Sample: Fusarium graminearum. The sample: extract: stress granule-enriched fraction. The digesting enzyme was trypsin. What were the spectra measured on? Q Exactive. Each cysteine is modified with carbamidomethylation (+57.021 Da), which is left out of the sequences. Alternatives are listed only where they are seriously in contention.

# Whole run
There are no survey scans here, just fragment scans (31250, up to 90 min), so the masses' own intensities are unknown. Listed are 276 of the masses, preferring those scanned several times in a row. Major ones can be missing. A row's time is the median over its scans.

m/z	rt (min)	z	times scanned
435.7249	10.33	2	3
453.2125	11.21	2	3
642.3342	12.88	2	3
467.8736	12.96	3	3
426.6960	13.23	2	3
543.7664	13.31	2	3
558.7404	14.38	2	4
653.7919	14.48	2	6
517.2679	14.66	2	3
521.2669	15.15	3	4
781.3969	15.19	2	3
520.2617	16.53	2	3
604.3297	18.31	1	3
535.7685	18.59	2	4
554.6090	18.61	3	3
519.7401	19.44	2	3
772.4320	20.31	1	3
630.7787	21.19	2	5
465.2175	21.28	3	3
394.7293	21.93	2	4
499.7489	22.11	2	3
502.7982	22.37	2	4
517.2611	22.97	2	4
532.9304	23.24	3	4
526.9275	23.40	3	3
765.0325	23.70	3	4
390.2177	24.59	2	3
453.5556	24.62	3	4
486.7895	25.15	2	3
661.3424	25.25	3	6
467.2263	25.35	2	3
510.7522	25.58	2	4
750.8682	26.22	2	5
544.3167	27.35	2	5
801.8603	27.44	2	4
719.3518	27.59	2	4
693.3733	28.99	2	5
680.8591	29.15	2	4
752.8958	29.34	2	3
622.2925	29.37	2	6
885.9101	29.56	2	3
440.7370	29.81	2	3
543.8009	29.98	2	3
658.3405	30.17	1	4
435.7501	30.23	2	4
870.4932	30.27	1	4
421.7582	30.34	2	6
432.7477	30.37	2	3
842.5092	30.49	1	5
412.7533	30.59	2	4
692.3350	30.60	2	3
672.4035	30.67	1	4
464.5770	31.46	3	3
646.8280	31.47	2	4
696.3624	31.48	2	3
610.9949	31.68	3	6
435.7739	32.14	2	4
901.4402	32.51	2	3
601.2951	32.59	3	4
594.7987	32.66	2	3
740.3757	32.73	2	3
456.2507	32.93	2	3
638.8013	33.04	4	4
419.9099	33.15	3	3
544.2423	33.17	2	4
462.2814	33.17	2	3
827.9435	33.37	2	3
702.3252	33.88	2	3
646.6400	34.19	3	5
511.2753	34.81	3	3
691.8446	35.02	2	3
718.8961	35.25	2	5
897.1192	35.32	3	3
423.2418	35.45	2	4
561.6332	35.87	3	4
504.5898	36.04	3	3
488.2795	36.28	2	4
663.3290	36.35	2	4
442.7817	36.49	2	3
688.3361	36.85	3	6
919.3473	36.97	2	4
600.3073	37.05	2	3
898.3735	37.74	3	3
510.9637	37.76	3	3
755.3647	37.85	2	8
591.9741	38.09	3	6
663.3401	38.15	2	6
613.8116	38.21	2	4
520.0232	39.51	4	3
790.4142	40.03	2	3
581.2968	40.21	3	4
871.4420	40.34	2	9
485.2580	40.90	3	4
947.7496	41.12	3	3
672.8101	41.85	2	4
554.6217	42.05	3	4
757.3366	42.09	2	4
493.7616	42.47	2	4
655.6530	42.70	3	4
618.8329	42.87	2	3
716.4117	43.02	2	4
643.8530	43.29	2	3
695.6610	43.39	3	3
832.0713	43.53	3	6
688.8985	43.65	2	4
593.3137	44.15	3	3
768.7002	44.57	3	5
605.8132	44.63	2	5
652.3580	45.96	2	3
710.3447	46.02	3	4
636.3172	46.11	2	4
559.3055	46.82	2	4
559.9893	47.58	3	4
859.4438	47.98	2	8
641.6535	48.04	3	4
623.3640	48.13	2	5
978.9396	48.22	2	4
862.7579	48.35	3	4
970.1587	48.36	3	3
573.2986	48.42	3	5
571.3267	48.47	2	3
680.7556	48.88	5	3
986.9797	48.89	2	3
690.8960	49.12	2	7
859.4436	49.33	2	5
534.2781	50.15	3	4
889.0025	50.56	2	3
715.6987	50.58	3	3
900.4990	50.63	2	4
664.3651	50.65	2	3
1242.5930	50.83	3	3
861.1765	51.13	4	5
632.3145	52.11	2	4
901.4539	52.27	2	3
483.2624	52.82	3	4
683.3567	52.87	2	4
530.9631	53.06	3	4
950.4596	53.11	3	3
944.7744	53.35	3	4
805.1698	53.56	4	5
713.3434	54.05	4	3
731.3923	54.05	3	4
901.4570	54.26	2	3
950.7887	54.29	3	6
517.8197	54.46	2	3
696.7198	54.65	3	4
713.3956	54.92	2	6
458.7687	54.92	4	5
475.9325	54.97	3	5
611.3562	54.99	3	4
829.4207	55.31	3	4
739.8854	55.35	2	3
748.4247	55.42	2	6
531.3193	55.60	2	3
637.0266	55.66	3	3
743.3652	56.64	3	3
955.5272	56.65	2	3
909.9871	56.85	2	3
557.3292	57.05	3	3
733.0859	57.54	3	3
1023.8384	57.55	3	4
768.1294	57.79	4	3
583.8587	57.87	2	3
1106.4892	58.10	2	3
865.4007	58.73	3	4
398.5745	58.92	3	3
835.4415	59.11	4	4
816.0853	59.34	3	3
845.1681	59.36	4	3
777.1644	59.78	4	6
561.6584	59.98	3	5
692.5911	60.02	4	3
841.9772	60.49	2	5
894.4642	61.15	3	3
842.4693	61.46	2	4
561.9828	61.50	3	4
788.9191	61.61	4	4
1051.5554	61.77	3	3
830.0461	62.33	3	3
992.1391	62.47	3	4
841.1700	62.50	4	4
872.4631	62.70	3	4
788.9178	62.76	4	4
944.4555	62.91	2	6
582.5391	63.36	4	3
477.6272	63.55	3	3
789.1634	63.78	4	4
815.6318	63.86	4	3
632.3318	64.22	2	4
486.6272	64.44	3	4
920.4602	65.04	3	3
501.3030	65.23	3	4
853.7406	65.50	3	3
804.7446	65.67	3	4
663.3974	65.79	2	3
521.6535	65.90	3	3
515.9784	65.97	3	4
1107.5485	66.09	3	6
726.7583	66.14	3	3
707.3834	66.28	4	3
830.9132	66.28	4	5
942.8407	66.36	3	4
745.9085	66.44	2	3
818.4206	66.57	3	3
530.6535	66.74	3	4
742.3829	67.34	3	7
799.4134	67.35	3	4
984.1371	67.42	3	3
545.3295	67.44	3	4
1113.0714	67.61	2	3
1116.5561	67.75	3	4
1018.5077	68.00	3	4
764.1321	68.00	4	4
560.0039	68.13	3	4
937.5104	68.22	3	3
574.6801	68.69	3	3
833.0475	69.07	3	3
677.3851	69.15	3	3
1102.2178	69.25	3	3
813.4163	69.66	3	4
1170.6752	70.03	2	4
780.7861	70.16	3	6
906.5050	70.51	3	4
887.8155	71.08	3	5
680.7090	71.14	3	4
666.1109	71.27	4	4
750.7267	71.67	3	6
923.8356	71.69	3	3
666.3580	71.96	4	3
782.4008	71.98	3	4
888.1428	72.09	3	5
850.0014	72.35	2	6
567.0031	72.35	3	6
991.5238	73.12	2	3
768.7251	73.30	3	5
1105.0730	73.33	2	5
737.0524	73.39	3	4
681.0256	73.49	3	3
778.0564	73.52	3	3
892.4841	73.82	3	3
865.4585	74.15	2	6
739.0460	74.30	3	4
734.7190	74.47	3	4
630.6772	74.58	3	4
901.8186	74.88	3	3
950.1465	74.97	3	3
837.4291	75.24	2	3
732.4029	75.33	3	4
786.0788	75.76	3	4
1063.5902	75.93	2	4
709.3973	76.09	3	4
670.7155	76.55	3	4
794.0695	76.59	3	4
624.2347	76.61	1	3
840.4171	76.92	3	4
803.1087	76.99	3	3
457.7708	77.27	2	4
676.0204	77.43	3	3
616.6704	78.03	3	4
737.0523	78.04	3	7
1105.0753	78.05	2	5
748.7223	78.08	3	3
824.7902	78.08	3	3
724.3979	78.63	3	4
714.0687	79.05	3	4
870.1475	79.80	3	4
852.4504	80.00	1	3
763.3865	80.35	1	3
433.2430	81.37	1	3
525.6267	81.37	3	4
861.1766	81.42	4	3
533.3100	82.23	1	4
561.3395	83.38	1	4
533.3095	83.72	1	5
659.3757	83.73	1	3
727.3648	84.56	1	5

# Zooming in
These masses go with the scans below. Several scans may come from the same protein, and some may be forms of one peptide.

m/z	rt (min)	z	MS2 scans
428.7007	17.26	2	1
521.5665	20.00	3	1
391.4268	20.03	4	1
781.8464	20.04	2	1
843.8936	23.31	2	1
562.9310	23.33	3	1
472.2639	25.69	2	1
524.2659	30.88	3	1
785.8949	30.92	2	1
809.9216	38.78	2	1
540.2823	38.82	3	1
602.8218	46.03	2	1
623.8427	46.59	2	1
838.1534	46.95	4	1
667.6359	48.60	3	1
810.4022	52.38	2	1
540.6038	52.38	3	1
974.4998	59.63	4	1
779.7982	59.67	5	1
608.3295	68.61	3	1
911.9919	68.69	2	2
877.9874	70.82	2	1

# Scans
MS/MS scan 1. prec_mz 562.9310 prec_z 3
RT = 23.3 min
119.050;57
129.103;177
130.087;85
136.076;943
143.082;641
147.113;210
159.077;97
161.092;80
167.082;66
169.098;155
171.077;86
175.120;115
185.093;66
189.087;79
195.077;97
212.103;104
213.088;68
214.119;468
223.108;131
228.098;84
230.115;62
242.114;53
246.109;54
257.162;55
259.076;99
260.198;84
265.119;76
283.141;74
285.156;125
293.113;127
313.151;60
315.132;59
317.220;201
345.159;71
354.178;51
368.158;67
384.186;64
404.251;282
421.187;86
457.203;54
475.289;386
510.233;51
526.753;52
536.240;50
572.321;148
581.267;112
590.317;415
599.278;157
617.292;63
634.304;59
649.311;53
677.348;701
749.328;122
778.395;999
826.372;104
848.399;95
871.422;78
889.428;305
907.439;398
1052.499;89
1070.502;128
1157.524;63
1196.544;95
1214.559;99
Best candidate: AAAASTGSYETSDASGLK, very high
Peak labels:
147.11  y1
260.20  y2
317.22  y3
404.25  y4
475.29  y5
590.32  y6
677.35  y7
778.40  y8
907.44  y9
1070.50  y10
1214.56  y12
143.08  b2
214.12  b3
285.16  b4
617.29  b8
129.10  y1-H2O
130.09  y1-NH3
889.43  y9-H2O
1052.50  y10-H2O
526.75  y10-H2O 2+
1196.54  y12-H2O
354.18  b5-H2O
599.28  b8-H2O
257.16  a4
159.08  int(AS)
161.09  int(ST-CO)
171.08  int(ST-H2O)
189.09  int(ST)
212.10  int(AAS-H2O)
228.10  int(STG-H2O)
230.12  int(AAS)
246.11  int(STG)
265.12  int(YE-CO)
293.11  int(YE)
136.08  Imm-Y

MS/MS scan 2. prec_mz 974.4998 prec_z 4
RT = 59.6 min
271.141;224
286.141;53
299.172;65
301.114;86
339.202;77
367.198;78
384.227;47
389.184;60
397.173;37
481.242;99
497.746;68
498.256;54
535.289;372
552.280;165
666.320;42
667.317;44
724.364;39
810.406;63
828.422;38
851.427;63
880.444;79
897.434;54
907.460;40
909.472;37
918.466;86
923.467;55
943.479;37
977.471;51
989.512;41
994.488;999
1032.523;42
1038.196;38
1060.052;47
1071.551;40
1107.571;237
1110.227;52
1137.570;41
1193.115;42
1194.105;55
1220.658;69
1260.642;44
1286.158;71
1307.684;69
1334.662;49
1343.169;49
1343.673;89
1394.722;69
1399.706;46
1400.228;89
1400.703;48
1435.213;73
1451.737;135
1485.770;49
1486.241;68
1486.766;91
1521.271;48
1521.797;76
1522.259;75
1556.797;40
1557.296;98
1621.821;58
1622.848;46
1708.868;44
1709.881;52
Best candidate: QAALNADVAATALDNAHAIAFHSGLGSSILPSSSTPYQK, very high
Peak labels:
535.29  y4
810.41  y7
897.43  y8
994.49  y9
497.75  y9 2+
1107.57  y10
1220.66  y11
1307.68  y12
1394.72  y13
1451.74  y14
1708.87  y17
923.47  y18 2+
1032.52  y20 2+
1193.12  y23 2+
1343.17  y26 2+
1399.71  y27 2+
1435.21  y28 2+
1485.77  y29 2+
1521.27  y30 2+
1556.80  y31 2+
1038.20  y31 3+
271.14  b3
384.23  b4
1137.57  b23 2+
977.47  y9-NH3
1334.66  y26-NH3 2+
367.20  b4-NH3
481.24  b5-NH3
552.28  b6-NH3
666.32  b7-H2O
907.46  b10-H2O
851.43  b18-NH3 2+
943.48  b20-NH3 2+
286.14  int(ADV)
299.17  int(ALN)
301.11  int(NAD)
389.18  int(PYQ)
1343.67  y26 2+ 13C
1557.30  y31 2+ 13C
1709.88  y17 13C

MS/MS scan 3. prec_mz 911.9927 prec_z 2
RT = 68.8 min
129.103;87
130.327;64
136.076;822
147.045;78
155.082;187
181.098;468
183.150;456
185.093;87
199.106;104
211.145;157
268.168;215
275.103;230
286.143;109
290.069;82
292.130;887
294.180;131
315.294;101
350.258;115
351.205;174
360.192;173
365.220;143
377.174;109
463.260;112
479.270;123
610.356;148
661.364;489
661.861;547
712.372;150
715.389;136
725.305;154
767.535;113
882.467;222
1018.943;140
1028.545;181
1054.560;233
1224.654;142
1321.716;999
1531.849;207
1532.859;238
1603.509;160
Best candidate: YQPLPGLTAGLAEFAFK, very high
Peak labels:
294.18  y2
365.22  y3
712.37  y6
882.47  y8
1054.56  y10
1224.65  y12
1321.72  y13
661.36  y13 2+
1531.85  y15
292.13  b2
129.10  y1-H2O
275.10  b2-NH3
155.08  int(PG)
183.15  int(PL-CO)
211.15  int(PL)
268.17  int(LPG)
136.08  Imm-Y
661.86  y13 2+ 13C
1532.86  y15 13C

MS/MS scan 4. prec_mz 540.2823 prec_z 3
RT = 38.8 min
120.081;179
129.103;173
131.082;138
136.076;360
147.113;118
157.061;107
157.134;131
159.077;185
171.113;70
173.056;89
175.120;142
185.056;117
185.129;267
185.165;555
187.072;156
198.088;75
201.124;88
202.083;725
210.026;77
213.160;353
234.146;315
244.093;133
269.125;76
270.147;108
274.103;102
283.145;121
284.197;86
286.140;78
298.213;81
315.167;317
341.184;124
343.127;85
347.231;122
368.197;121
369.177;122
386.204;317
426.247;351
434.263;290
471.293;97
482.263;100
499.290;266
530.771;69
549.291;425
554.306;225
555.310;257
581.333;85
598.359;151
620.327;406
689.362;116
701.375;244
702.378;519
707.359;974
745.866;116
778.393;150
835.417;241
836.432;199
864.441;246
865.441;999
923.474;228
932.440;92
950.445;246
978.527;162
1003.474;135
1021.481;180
Best candidate: SNIALVADGASADSLSK, very high
Peak labels:
147.11  y1
234.15  y2
347.23  y3
434.26  y4
549.29  y5
620.33  y6
707.36  y7
778.39  y8
835.42  y9
950.45  y10
1021.48  y11
202.08  b2
315.17  b3
386.20  b4
499.29  b5
598.36  b6
129.10  y1-H2O
932.44  y10-H2O
1003.47  y11-H2O
185.06  b2-NH3
368.20  b4-H2O
369.18  b4-NH3
482.26  b5-NH3
581.33  b6-NH3
471.29  a5
131.08  int(AS-CO)
157.13  int(IA-CO)
159.08  int(AS)
171.11  int(VA)
173.06  int(DG)
185.13  int(IA)
185.17  int(LV-CO)
187.07  int(AD)
201.12  int(SL)
213.16  int(LV)
244.09  int(ADG)
274.10  int(SAD)
284.20  int(ALV)
286.14  int(VAD)
298.21  int(IAL)

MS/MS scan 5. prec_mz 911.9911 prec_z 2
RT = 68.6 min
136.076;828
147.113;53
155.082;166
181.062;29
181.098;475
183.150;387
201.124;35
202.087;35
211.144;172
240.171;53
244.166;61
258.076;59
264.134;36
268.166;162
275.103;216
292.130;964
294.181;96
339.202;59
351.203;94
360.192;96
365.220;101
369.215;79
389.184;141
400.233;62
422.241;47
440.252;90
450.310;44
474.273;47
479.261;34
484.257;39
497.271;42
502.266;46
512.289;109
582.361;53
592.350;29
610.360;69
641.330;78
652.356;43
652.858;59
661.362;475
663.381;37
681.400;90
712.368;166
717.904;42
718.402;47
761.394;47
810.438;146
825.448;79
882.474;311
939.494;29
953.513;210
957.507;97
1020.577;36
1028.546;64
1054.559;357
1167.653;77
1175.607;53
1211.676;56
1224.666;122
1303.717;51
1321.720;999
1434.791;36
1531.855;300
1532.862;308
Same precursor as scan 3 and at about the same time. Shared peaks include that scan's y3, y6, y8, y10, y12, y13, y13 2+ and y15.
Best candidate: YQPLPGLTAGLAEFAFK, very high
Peak labels:
147.11  y1
294.18  y2
365.22  y3
512.29  y4
641.33  y5
712.37  y6
825.45  y7
882.47  y8
953.51  y9
1054.56  y10
1167.65  y11
1224.67  y12
1321.72  y13
661.36  y13 2+
1434.79  y14
717.90  y14 2+
1531.86  y15
292.13  b2
389.18  b3
502.27  b4
1303.72  y13-H2O
652.36  y13-H2O 2+
275.10  b2-NH3
484.26  b4-H2O
264.13  a2
474.27  a4
155.08  int(PG)
183.15  int(PL-CO)
211.14  int(PL)
268.17  int(LPG)
339.20  int(QPL)
369.22  int(PGLT)
440.25  int(PGLTA)
497.27  int(PGLTAG)
136.08  Imm-Y
652.86  y13-H2O 2+ 13C
718.40  y14 2+ 13C
1532.86  y15 13C

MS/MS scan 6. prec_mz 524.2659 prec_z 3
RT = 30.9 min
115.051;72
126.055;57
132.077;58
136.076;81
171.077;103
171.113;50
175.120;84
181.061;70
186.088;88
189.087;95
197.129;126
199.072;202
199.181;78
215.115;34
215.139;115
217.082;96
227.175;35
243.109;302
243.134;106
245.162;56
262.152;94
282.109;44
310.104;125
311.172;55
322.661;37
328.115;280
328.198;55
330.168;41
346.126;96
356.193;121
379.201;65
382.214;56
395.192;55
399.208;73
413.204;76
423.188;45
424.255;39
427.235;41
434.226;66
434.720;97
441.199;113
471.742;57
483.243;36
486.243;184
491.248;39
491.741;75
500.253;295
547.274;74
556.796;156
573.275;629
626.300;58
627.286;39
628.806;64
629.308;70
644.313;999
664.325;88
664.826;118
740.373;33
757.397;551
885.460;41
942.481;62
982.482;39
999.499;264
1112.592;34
Best candidate: ESELLGGQLASSHSR, very high
Peak labels:
175.12  y1
262.15  y2
399.21  y3
486.24  y4
573.28  y5
644.31  y6
322.66  y6 2+
757.40  y7
379.20  y7 2+
885.46  y8
942.48  y9
471.74  y9 2+
999.50  y10
500.25  y10 2+
1112.59  y11
556.80  y11 2+
217.08  b2
346.13  b3
626.30  y6-H2O
627.29  y6-NH3
740.37  y7-NH3
434.23  y8-H2O 2+
434.72  y8-NH3 2+
491.25  y10-H2O 2+
491.74  y10-NH3 2+
199.07  b2-H2O
328.12  b3-H2O
441.20  b4-H2O
189.09  a2
115.05  int(GG)
171.11  int(LG)
186.09  int(GQ)
199.18  int(LL-CO)
215.14  int(EL-CO)
227.18  int(LL)
243.11  int(GGQ)
243.13  int(EL)
330.17  int(SEL)
356.19  int(LGGQ)

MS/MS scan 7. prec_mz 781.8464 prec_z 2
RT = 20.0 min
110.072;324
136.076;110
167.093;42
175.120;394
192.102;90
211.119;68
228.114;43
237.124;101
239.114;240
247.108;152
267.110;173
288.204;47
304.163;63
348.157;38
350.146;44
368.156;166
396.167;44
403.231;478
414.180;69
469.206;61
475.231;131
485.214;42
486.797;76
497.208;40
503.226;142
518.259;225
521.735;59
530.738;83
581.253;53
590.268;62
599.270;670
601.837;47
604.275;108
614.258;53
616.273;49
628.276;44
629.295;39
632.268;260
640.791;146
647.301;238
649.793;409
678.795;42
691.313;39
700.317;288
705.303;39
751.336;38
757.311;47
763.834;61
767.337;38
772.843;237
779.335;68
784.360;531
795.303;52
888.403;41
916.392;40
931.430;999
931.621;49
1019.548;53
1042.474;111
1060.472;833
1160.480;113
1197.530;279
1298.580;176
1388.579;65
Best candidate: YTTHEFHEDVER, very high
Peak labels:
175.12  y1
304.16  y2
403.23  y3
518.26  y4
647.30  y5
784.36  y6
931.43  y7
1060.47  y8
530.74  y8 2+
1197.53  y9
599.27  y9 2+
1298.58  y10
649.79  y10 2+
700.32  y11 2+
503.23  b4
632.27  b5
779.34  b6
916.39  b7
1388.58  b11
629.30  y5-H2O
767.34  y6-NH3
521.74  y8-H2O 2+
590.27  y9-H2O 2+
640.79  y10-H2O 2+
691.31  y11-H2O 2+
247.11  b2-H2O
348.16  b3-H2O
485.21  b4-H2O
614.26  b5-H2O
237.12  a2
475.23  a4
604.28  a5
888.40  a7
772.84  p-H2O 2+
211.12  int(TH-CO)
239.11  int(TH)
267.11  int(HE)
350.15  int(THE-H2O)
368.16  int(THE)
396.17  int(HEF-H2O)
414.18  int(HEF)
469.21  int(TTHE)
110.07  Imm-H
136.08  Imm-Y

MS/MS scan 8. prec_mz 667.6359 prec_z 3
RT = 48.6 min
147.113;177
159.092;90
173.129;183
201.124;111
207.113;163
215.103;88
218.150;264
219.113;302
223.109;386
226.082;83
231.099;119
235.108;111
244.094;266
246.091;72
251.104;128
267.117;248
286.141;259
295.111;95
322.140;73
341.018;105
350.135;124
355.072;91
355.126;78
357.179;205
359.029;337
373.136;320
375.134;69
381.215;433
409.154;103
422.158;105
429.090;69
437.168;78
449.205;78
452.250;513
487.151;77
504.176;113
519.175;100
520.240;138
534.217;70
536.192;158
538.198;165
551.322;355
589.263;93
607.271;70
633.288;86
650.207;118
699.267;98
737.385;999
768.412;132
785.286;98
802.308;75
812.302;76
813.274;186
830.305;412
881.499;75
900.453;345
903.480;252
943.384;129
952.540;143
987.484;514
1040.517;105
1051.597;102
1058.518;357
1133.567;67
Best candidate: YMNEEYIASYADVAYAK, very high
Peak labels:
147.11  y1
218.15  y2
381.22  y3
452.25  y4
551.32  y5
737.39  y7
900.45  y8
987.48  y9
1058.52  y10
295.11  b2
409.15  b3
538.20  b4
830.31  b6
943.38  b7
201.12  y2-NH3
1040.52  y10-H2O
812.30  b6-H2O
813.27  b6-NH3
267.12  a2
802.31  a6
207.11  int(YA-CO)
215.10  int(DV)
223.11  int(SY-CO)
226.08  int(NE-H2O)
235.11  int(YA)
244.09  int(NE)
246.09  int(MN)
251.10  int(SY)
286.14  int(ADV)
322.14  int(ASY)
350.14  int(YAD)
355.13  int(NEE-H2O)
357.18  int(ADVA)
373.14  int(NEE)
375.13  int(MNE)
422.16  int(EEY)
437.17  int(SYAD)
449.21  int(YADV)
504.18  int(MNEE)

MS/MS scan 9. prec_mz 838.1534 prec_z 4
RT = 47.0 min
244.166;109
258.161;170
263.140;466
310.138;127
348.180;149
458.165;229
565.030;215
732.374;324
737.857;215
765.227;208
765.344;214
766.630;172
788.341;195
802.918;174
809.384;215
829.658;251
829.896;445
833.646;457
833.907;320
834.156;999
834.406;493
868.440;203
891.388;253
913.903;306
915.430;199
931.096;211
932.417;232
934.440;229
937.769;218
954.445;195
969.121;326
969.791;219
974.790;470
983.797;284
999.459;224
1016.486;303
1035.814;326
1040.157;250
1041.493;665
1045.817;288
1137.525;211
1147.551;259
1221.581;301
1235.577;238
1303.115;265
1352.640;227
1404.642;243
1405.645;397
Best candidate: no reliable match

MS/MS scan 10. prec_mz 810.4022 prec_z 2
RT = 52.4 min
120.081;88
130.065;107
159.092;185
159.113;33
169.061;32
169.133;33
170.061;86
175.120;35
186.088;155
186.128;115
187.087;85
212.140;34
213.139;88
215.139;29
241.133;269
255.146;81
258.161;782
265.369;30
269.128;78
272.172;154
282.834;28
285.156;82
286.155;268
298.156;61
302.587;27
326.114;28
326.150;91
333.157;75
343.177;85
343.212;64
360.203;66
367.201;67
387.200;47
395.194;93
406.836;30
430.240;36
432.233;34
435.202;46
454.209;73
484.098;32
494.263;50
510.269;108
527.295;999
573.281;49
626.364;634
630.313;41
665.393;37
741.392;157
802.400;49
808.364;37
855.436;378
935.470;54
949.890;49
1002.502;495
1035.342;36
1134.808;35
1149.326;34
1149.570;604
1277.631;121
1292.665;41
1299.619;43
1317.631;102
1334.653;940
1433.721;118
Best candidate: WVGQFFNDVPSAPR, very high
Peak labels:
175.12  y1
272.17  y2
343.21  y3
430.24  y4
527.30  y5
626.36  y6
741.39  y7
855.44  y8
1002.50  y9
1149.57  y10
1277.63  y11
1334.65  y12
1433.72  y13
286.16  b2
343.18  b3
255.15  y2-NH3
510.27  y5-NH3
630.31  y11-H2O 2+
1317.63  y12-NH3
454.21  b4-NH3
258.16  a2
186.09  int(GQ)
285.16  int(VGQ)
333.16  int(GQF)
120.08  Imm-F
159.09  Imm-W

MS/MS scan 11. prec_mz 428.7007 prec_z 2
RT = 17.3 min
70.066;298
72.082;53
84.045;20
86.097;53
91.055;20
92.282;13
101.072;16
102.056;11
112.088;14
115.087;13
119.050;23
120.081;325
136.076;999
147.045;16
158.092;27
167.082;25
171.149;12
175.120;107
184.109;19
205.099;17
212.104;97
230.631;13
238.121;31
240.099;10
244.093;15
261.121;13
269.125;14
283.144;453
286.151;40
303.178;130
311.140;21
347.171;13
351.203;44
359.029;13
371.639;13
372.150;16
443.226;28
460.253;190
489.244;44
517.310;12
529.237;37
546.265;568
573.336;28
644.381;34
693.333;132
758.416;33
Best candidate: YFGGEQR, very high
Peak labels:
175.12  y1
303.18  y2
489.24  y4
546.27  y5
693.33  y6
347.17  y6 2+
311.14  b2
158.09  y1-NH3
286.15  y2-NH3
529.24  y5-NH3
283.14  a2
205.10  int(FG)
244.09  int(GGE)
372.15  int(GGEQ)
84.05  Imm-E-H2O
101.07  Imm-Q
102.06  Imm-E
112.09  Imm-R-NH3
120.08  Imm-F
136.08  Imm-Y

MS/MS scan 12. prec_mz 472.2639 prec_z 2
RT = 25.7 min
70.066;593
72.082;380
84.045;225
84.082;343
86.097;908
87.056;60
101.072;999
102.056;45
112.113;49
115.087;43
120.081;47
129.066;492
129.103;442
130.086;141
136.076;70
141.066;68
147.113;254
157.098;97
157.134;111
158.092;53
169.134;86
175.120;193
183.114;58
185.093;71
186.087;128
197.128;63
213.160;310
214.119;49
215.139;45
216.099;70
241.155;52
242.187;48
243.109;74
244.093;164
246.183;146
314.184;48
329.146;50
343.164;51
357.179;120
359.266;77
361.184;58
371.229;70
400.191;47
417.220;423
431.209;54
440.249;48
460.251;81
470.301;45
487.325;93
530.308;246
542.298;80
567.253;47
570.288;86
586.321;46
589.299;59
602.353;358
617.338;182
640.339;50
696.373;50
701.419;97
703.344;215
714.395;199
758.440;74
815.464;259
Best candidate: GAGGVDQIVK, very high
Peak labels:
147.11  y1
246.18  y2
359.27  y3
487.33  y4
602.35  y5
701.42  y6
758.44  y7
815.46  y8
129.07  b2
186.09  b3
243.11  b4
129.10  y1-H2O
130.09  y1-NH3
470.30  y4-NH3
567.25  b7-H2O
101.07  a2
158.09  a3
157.10  int(GV)
213.16  int(IV)
214.12  int(GGV)
216.10  int(DQ-CO)
244.09  int(DQ)
329.15  int(GGVD)
343.16  int(VDQ)
357.18  int(DQI)
72.08  Imm-V
84.05  Imm-Q-NH3
84.08  Imm-K-NH3
86.10  Imm-L/I
Further peaks fit a co-eluting peptide: LKELSQPSIGQGR (3+, m/z 471.60): y1 175.12, b2 242.19, b3 371.23, y4 417.22, y5 530.31, y6 617.34, y7 714.40

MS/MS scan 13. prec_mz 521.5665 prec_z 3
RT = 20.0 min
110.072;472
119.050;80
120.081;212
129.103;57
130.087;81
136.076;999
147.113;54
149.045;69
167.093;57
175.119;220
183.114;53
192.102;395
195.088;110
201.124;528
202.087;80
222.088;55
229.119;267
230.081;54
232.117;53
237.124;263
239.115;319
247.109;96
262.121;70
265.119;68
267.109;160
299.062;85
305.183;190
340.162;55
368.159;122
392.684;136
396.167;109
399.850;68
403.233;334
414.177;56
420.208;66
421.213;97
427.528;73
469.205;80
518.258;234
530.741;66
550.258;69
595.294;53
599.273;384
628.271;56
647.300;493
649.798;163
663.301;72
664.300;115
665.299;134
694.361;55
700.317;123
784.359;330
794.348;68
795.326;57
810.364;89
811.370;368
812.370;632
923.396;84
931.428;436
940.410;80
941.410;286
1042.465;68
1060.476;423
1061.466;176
Same neutral mass as scan 7, at another charge and at about the same time. Recurring here: scan 7's y5, y6, y7, y8, y8 2+, y9 2+, y10 2+ and y11 2+.
Best candidate: YTTHEFHEDVER, very high
Peak labels:
175.12  y1
403.23  y3
518.26  y4
647.30  y5
784.36  y6
392.68  y6 2+
931.43  y7
1060.48  y8
530.74  y8 2+
599.27  y9 2+
399.85  y9 3+
649.80  y10 2+
700.32  y11 2+
265.12  b2
1042.47  y8-H2O
247.11  b2-H2O
237.12  a2
201.12  int(VE-CO)
229.12  int(VE)
239.12  int(TH)
267.11  int(HE)
340.16  int(TTH)
368.16  int(THE)
396.17  int(HEF-H2O)
414.18  int(HEF)
469.21  int(TTHE)
110.07  Imm-H
120.08  Imm-F
136.08  Imm-Y

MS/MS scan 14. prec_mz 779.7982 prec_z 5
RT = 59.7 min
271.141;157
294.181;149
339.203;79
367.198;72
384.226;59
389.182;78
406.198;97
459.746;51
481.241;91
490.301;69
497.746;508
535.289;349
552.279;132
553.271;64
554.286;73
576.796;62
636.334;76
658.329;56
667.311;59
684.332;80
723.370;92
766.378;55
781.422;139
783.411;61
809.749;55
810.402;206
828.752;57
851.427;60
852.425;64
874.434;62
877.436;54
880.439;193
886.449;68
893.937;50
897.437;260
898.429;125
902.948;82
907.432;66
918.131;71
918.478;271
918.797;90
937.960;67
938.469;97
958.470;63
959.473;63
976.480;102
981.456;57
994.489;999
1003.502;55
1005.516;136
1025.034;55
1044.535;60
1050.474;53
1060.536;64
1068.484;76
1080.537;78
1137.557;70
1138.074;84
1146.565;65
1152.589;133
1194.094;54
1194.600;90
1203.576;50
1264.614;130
Same neutral mass as scan 2, at another charge and at about the same time. Recurring here: scan 2's b3, b4, y4, y7, y8, y9 and y9 2+.
Best candidate: QAALNADVAATALDNAHAIAFHSGLGSSILPSSSTPYQK, high
Peak labels:
535.29  y4
636.33  y5
723.37  y6
810.40  y7
897.44  y8
994.49  y9
497.75  y9 2+
554.29  y10 2+
271.14  b3
384.23  b4
684.33  b7
783.41  b8
976.48  y9-H2O
367.20  b4-NH3
481.24  b5-NH3
552.28  b6-NH3
667.31  b7-NH3
766.38  b8-NH3
1080.54  b12-NH3
389.18  int(PYQ)

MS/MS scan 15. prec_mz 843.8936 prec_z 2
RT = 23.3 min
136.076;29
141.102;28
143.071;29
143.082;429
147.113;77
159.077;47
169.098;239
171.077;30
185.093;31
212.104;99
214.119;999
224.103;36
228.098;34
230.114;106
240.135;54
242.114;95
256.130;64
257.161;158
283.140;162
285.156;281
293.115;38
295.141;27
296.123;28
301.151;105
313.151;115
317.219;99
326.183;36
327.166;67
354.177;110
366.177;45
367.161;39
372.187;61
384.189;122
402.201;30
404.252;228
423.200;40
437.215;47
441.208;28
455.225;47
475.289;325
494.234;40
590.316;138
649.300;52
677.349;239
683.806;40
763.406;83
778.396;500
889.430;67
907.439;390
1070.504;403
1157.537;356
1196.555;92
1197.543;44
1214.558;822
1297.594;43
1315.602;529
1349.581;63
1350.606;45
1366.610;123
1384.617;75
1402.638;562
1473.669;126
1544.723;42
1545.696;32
The same neutral mass as scan 1, in a different charge state and at about the same time. The peaks in common include scan 1's y4, y5, y6, y7, y8, y9, y10 and y12.
Best candidate: AAAASTGSYETSDASGLK, very high
Peak labels:
147.11  y1
317.22  y3
404.25  y4
475.29  y5
590.32  y6
677.35  y7
778.40  y8
907.44  y9
1070.50  y10
1157.54  y11
1214.56  y12
1315.60  y13
1402.64  y14
1473.67  y15
1544.72  y16
143.08  b2
214.12  b3
285.16  b4
372.19  b5
889.43  y9-H2O
1196.56  y12-H2O
1297.59  y13-H2O
649.30  y13-H2O 2+
1384.62  y14-H2O
354.18  b5-H2O
455.23  b6-H2O
257.16  a4
159.08  int(AS)
212.10  int(AAS-H2O)
230.11  int(AAS)
293.12  int(YE)
301.15  int(AAAS)
136.08  Imm-Y

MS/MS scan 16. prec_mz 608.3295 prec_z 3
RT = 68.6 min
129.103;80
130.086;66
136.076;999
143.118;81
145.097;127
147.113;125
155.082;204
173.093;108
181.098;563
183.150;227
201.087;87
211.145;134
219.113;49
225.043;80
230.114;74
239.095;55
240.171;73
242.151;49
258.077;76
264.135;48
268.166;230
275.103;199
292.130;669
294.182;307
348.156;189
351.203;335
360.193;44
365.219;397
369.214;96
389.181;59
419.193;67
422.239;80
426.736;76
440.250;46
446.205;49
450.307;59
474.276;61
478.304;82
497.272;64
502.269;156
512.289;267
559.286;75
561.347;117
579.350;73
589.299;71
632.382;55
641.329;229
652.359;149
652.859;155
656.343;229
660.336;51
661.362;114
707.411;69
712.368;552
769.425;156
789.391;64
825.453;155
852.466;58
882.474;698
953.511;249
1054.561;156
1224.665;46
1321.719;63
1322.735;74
The same neutral mass as scan 5, at another charge and at about the same time. Recurring here: that scan's y6, y7, y8, y9, y10, y12, y13 and y13 2+.
Best candidate: YQPLPGLTAGLAEFAFK, very high
Peak labels:
147.11  y1
294.18  y2
365.22  y3
512.29  y4
641.33  y5
712.37  y6
825.45  y7
882.47  y8
953.51  y9
1054.56  y10
1224.67  y12
1321.72  y13
661.36  y13 2+
292.13  b2
389.18  b3
502.27  b4
656.34  b6
769.43  b7
129.10  y1-H2O
130.09  y1-NH3
652.36  y13-H2O 2+
275.10  b2-NH3
852.47  b8-H2O
264.14  a2
145.10  int(TA-CO)
155.08  int(PG)
173.09  int(TA)
183.15  int(PL-CO)
201.09  int(AE)
211.15  int(PL)
219.11  int(FA)
230.11  int(TAG)
242.15  int(AGL)
268.17  int(LPG)
348.16  int(AEF)
369.21  int(PGLT)
419.19  int(AEFA)
440.25  int(PGLTA)
478.30  int(PLPGL)
497.27  int(PGLTAG)
579.35  int(PLPGLT)
136.08  Imm-Y
652.86  y13-H2O 2+ 13C

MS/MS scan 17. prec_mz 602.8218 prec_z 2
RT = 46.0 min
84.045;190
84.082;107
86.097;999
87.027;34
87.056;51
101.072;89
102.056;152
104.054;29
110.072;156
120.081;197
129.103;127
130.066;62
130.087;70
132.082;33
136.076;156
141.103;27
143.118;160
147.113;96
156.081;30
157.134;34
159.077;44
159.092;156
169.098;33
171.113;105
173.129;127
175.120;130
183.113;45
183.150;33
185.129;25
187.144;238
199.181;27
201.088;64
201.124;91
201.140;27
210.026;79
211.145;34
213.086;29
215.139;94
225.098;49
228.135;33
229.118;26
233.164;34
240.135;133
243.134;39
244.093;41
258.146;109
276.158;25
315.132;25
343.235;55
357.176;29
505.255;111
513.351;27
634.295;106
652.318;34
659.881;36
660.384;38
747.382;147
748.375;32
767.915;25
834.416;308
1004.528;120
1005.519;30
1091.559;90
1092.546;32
Best candidate: LSGLSLEGLCR, very high
Peak labels:
175.12  y1
505.26  y4
634.30  y5
747.38  y6
834.42  y7
1004.53  y9
1091.56  y10
201.12  b2
258.15  b3
183.11  b2-H2O
240.14  b3-H2O
173.13  a2
143.12  int(GL-CO)
171.11  int(GL)
215.14  int(LE-CO)
243.13  int(LE)
84.05  Imm-E-H2O
86.10  Imm-L/I
102.06  Imm-E

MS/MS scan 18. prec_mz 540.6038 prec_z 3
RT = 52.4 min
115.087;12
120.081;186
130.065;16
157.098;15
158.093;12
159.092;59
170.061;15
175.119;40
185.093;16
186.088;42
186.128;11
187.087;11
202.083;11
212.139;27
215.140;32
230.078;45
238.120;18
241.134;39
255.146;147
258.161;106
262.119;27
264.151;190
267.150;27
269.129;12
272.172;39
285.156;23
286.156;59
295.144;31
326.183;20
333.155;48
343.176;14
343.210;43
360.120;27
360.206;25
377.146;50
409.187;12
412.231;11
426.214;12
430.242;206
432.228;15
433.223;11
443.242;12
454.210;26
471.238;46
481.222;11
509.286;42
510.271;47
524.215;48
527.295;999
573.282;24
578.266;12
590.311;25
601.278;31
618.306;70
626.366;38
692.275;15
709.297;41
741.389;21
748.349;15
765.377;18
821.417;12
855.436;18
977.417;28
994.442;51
Same neutral mass as scan 10, in a different charge state and at about the same time. The peaks in common include that scan's y1, y2, y3, y4, y5, y6, y7 and y8.
Best candidate: WVGQFFNDVPSAPR, very high
Peak labels:
175.12  y1
272.17  y2
343.21  y3
430.24  y4
527.30  y5
264.15  y5 2+
626.37  y6
741.39  y7
855.44  y8
286.16  b2
343.18  b3
471.24  b4
618.31  b5
765.38  b6
994.44  b8
158.09  y1-NH3
255.15  y2-NH3
326.18  y3-NH3
412.23  y4-H2O
509.29  y5-H2O
510.27  y5-NH3
454.21  b4-NH3
601.28  b5-NH3
748.35  b6-NH3
977.42  b8-NH3
258.16  a2
443.24  a4
590.31  a5
157.10  int(VG)
185.09  int(PS)
186.09  int(GQ)
202.08  int(ND-CO)
230.08  int(ND)
262.12  int(FN)
267.15  int(FF-CO)
285.16  int(VGQ)
295.14  int(FF)
333.16  int(GQF)
377.15  int(FND)
409.19  int(FFN)
432.23  int(VGQF)
524.22  int(FFND)
120.08  Imm-F
159.09  Imm-W

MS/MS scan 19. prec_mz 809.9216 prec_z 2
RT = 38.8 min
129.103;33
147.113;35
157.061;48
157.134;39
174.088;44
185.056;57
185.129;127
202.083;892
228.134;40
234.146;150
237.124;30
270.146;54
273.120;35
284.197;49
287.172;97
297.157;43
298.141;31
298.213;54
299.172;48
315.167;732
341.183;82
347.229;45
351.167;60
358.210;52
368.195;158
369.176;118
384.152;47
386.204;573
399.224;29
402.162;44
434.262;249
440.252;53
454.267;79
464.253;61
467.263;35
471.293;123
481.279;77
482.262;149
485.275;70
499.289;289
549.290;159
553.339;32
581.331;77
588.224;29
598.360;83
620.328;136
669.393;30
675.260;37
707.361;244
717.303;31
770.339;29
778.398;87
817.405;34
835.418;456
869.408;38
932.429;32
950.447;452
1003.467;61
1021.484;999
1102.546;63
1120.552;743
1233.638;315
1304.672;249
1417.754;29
The same neutral mass as scan 4, at another charge and at about the same time. Recurring here: scan 4's y4, y5, y6, y7, y8, y9, y10 and y11.
Best candidate: SNIALVADGASADSLSK, very high
Peak labels:
147.11  y1
234.15  y2
347.23  y3
434.26  y4
549.29  y5
620.33  y6
707.36  y7
778.40  y8
835.42  y9
950.45  y10
1021.48  y11
1120.55  y12
1233.64  y13
1304.67  y14
1417.75  y15
202.08  b2
315.17  b3
386.20  b4
499.29  b5
598.36  b6
669.39  b7
129.10  y1-H2O
817.41  y9-H2O
932.43  y10-H2O
1003.47  y11-H2O
1102.55  y12-H2O
185.06  b2-NH3
297.16  b3-H2O
298.14  b3-NH3
368.20  b4-H2O
369.18  b4-NH3
481.28  b5-H2O
482.26  b5-NH3
581.33  b6-NH3
174.09  a2
287.17  a3
358.21  a4
471.29  a5
157.13  int(IA-CO)
185.13  int(IA)
228.13  int(NI)
284.20  int(ALV)
298.21  int(IAL)
299.17  int(NIA)
399.22  int(LVAD)

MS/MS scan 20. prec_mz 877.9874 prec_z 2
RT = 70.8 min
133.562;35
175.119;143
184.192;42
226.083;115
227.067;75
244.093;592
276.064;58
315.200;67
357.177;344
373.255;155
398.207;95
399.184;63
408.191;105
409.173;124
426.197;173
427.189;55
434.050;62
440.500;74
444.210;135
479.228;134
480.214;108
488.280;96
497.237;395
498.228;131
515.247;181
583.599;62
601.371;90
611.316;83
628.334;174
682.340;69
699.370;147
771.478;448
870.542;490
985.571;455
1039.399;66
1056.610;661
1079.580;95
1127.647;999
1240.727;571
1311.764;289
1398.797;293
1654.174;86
Best candidate: EQEKLANLEKQVVAR, low
Peak labels:
175.12  y1
1056.61  y9
1127.65  y10
1240.73  y11
515.25  b4
628.33  b5
699.37  b6
497.24  b4-H2O
498.23  b4-NH3
682.34  b6-NH3
398.21  b7-H2O 2+
357.18  int(NLE)

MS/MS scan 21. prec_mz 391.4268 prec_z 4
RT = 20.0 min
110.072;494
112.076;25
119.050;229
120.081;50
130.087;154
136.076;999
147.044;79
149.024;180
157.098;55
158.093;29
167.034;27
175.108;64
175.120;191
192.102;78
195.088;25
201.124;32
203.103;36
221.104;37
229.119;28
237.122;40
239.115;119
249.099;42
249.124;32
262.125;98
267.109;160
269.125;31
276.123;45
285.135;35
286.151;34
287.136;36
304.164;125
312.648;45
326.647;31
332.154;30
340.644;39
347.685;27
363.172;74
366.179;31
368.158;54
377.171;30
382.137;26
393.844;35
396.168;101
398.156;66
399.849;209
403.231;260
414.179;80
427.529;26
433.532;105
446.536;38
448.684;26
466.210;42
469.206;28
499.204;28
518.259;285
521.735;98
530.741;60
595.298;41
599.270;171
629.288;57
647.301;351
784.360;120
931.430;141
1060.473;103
Same neutral mass as scan 7, in a different charge state and at about the same time. Recurring here: scan 7's y3, y4, y5, y6, y7, y8, y8 2+ and y9 2+.
Best candidate: YTTHEFHEDVER, very high
Peak labels:
175.12  y1
304.16  y2
403.23  y3
518.26  y4
647.30  y5
784.36  y6
262.13  y6 3+
931.43  y7
1060.47  y8
530.74  y8 2+
599.27  y9 2+
399.85  y9 3+
433.53  y10 3+
158.09  y1-NH3
286.15  y2-H2O
287.14  y2-NH3
629.29  y5-H2O
521.74  y8-H2O 2+
237.12  a2
175.11  int(TT-CO)
201.12  int(VE-CO)
203.10  int(TT)
221.10  int(TH-H2O)
229.12  int(VE)
239.12  int(TH)
249.10  int(HE-H2O)
267.11  int(HE)
285.14  int(FH)
368.16  int(THE)
382.14  int(HED)
396.17  int(HEF-H2O)
414.18  int(HEF)
469.21  int(TTHE)
110.07  Imm-H
120.08  Imm-F
136.08  Imm-Y

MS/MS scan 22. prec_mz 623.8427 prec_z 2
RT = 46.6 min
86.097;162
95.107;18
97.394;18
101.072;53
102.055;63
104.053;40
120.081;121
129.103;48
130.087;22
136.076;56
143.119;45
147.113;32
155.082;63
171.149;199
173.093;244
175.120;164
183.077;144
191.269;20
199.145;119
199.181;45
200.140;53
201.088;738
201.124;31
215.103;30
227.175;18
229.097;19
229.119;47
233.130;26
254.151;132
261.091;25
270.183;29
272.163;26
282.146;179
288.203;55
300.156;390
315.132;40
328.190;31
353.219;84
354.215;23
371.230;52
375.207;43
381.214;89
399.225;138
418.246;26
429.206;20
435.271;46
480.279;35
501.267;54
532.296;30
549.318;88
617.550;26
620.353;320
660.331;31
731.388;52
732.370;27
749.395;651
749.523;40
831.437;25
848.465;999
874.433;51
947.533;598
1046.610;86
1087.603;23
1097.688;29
Best candidate: EAVVVEANFLR, very high
Peak labels:
175.12  y1
288.20  y2
435.27  y3
549.32  y4
620.35  y5
749.40  y6
848.47  y7
947.53  y8
1046.61  y9
201.09  b2
300.16  b3
399.23  b4
418.25  y3-NH3
731.39  y6-H2O
732.37  y6-NH3
831.44  y7-NH3
183.08  b2-H2O
282.15  b3-H2O
381.21  b4-H2O
480.28  b5-H2O
102.06  a1
173.09  a2
272.16  a3
371.23  a4
171.15  int(VV-CO)
199.15  int(VV)
201.12  int(VE-CO)
229.12  int(VE)
270.18  int(AVV)
315.13  int(EAN)
328.19  int(VVE)
375.21  int(NFL)
86.10  Imm-L/I
120.08  Imm-F

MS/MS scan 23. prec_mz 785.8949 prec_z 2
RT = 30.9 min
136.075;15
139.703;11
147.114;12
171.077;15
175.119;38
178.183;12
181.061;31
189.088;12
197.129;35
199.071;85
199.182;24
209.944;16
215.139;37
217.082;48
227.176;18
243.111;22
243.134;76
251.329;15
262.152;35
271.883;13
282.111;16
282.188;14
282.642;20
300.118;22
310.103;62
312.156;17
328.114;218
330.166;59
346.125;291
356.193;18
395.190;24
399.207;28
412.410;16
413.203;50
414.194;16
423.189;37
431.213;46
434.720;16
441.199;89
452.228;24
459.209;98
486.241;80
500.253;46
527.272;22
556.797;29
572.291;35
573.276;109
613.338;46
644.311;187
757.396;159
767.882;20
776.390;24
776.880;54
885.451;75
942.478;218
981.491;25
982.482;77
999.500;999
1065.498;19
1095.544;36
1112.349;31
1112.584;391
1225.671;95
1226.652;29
Same neutral mass as scan 6, at another charge and at about the same time. The peaks in common include scan 6's y6, y7, y8, y9, y10, y10 2+, y11 and y11 2+.
Best candidate: ESELLGGQLASSHSR, very high
Peak labels:
175.12  y1
262.15  y2
399.21  y3
486.24  y4
573.28  y5
644.31  y6
757.40  y7
885.45  y8
942.48  y9
999.50  y10
500.25  y10 2+
1112.58  y11
556.80  y11 2+
1225.67  y12
613.34  y12 2+
217.08  b2
346.13  b3
459.21  b4
572.29  b5
434.72  y8-NH3 2+
982.48  y10-NH3
199.07  b2-H2O
328.11  b3-H2O
441.20  b4-H2O
981.49  b10-NH3
189.09  a2
431.21  a4
199.18  int(LL-CO)
215.14  int(EL-CO)
227.18  int(LL)
243.11  int(GGQ)
243.13  int(EL)
312.16  int(SEL-H2O)
330.17  int(SEL)
356.19  int(LGGQ)

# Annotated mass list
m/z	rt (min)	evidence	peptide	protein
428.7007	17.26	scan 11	YFGGEQR	Cytochrome b-c1 complex subunit 2, mitochondrial (A0A2H3HBS9)
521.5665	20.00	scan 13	YTTHEFHEDVER	Cytochrome b-c1 complex subunit 2, mitochondrial (A0A2H3HBS9)
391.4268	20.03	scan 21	YTTHEFHEDVER	Cytochrome b-c1 complex subunit 2, mitochondrial (A0A2H3HBS9)
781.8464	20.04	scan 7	YTTHEFHEDVER	Cytochrome b-c1 complex subunit 2, mitochondrial (A0A2H3HBS9)
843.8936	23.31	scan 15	AAAASTGSYETSDASGLK	Cytochrome b-c1 complex subunit 2, mitochondrial (A0A2H3HBS9)
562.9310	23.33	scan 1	AAAASTGSYETSDASGLK	Cytochrome b-c1 complex subunit 2, mitochondrial (A0A2H3HBS9)
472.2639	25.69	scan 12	GAGGVDQIVK	Large ribosomal subunit protein uL11m (A0A2H3G5W1)
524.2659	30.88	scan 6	ESELLGGQLASSHSR	Cytochrome b-c1 complex subunit 2, mitochondrial (A0A2H3HBS9)
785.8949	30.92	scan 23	ESELLGGQLASSHSR	Cytochrome b-c1 complex subunit 2, mitochondrial (A0A2H3HBS9)
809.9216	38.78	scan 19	SNIALVADGASADSLSK	Cytochrome b-c1 complex subunit 2, mitochondrial (A0A2H3HBS9)
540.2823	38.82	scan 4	SNIALVADGASADSLSK	Cytochrome b-c1 complex subunit 2, mitochondrial (A0A2H3HBS9)
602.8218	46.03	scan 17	LSGLSLEGLCR	Large ribosomal subunit protein uL11m (A0A2H3G5W1)
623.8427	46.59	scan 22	EAVVVEANFLR	Cytochrome b-c1 complex subunit 2, mitochondrial (A0A2H3HBS9)
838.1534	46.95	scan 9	unassigned	-
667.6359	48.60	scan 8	YMNEEYIASYADVAYAK	Cytochrome b-c1 complex subunit 2, mitochondrial (A0A2H3HBS9)
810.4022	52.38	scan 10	WVGQFFNDVPSAPR	Cytochrome b-c1 complex subunit 2, mitochondrial (A0A2H3HBS9)
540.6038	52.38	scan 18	WVGQFFNDVPSAPR	Cytochrome b-c1 complex subunit 2, mitochondrial (A0A2H3HBS9)
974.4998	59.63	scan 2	QAALNADVAATALDNAHAIAFHSGLGSSILPSSSTPYQK	Cytochrome b-c1 complex subunit 2, mitochondrial (A0A2H3HBS9)
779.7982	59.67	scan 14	QAALNADVAATALDNAHAIAFHSGLGSSILPSSSTPYQK	Cytochrome b-c1 complex subunit 2, mitochondrial (A0A2H3HBS9)
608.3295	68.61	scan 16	YQPLPGLTAGLAEFAFK	Cytochrome b-c1 complex subunit 2, mitochondrial (A0A2H3HBS9)
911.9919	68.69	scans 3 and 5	YQPLPGLTAGLAEFAFK	Cytochrome b-c1 complex subunit 2, mitochondrial (A0A2H3HBS9)
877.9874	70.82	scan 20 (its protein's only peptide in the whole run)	EQEKLANLEKQVVAR (uncertain)	Uncharacterized protein (A0A2H3HSV2), if the peptide is right (rests on one peptide)

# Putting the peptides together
- Scans 1, 2, 3, 4, 5, 6, 7, 8, 10, 11, 13, 14, 15, 16, 18, 19, 21, 22 and 23: 10 peptides of Cytochrome b-c1 complex subunit 2, mitochondrial (FUG_LOCUS541983, A0A2H3HBS9, Gibberella zeae). These scans cover residues 27-44, 67-83, 96-121, 140-151, 157-243 and 255-261 of its 454 residues.
- Scans 12 and 17: 2 peptides of Large ribosomal subunit protein uL11m (FUG_LOCUS356189, A0A2H3G5W1, Gibberella zeae). These scans cover residues 6-15 and 131-141 of its 156 residues.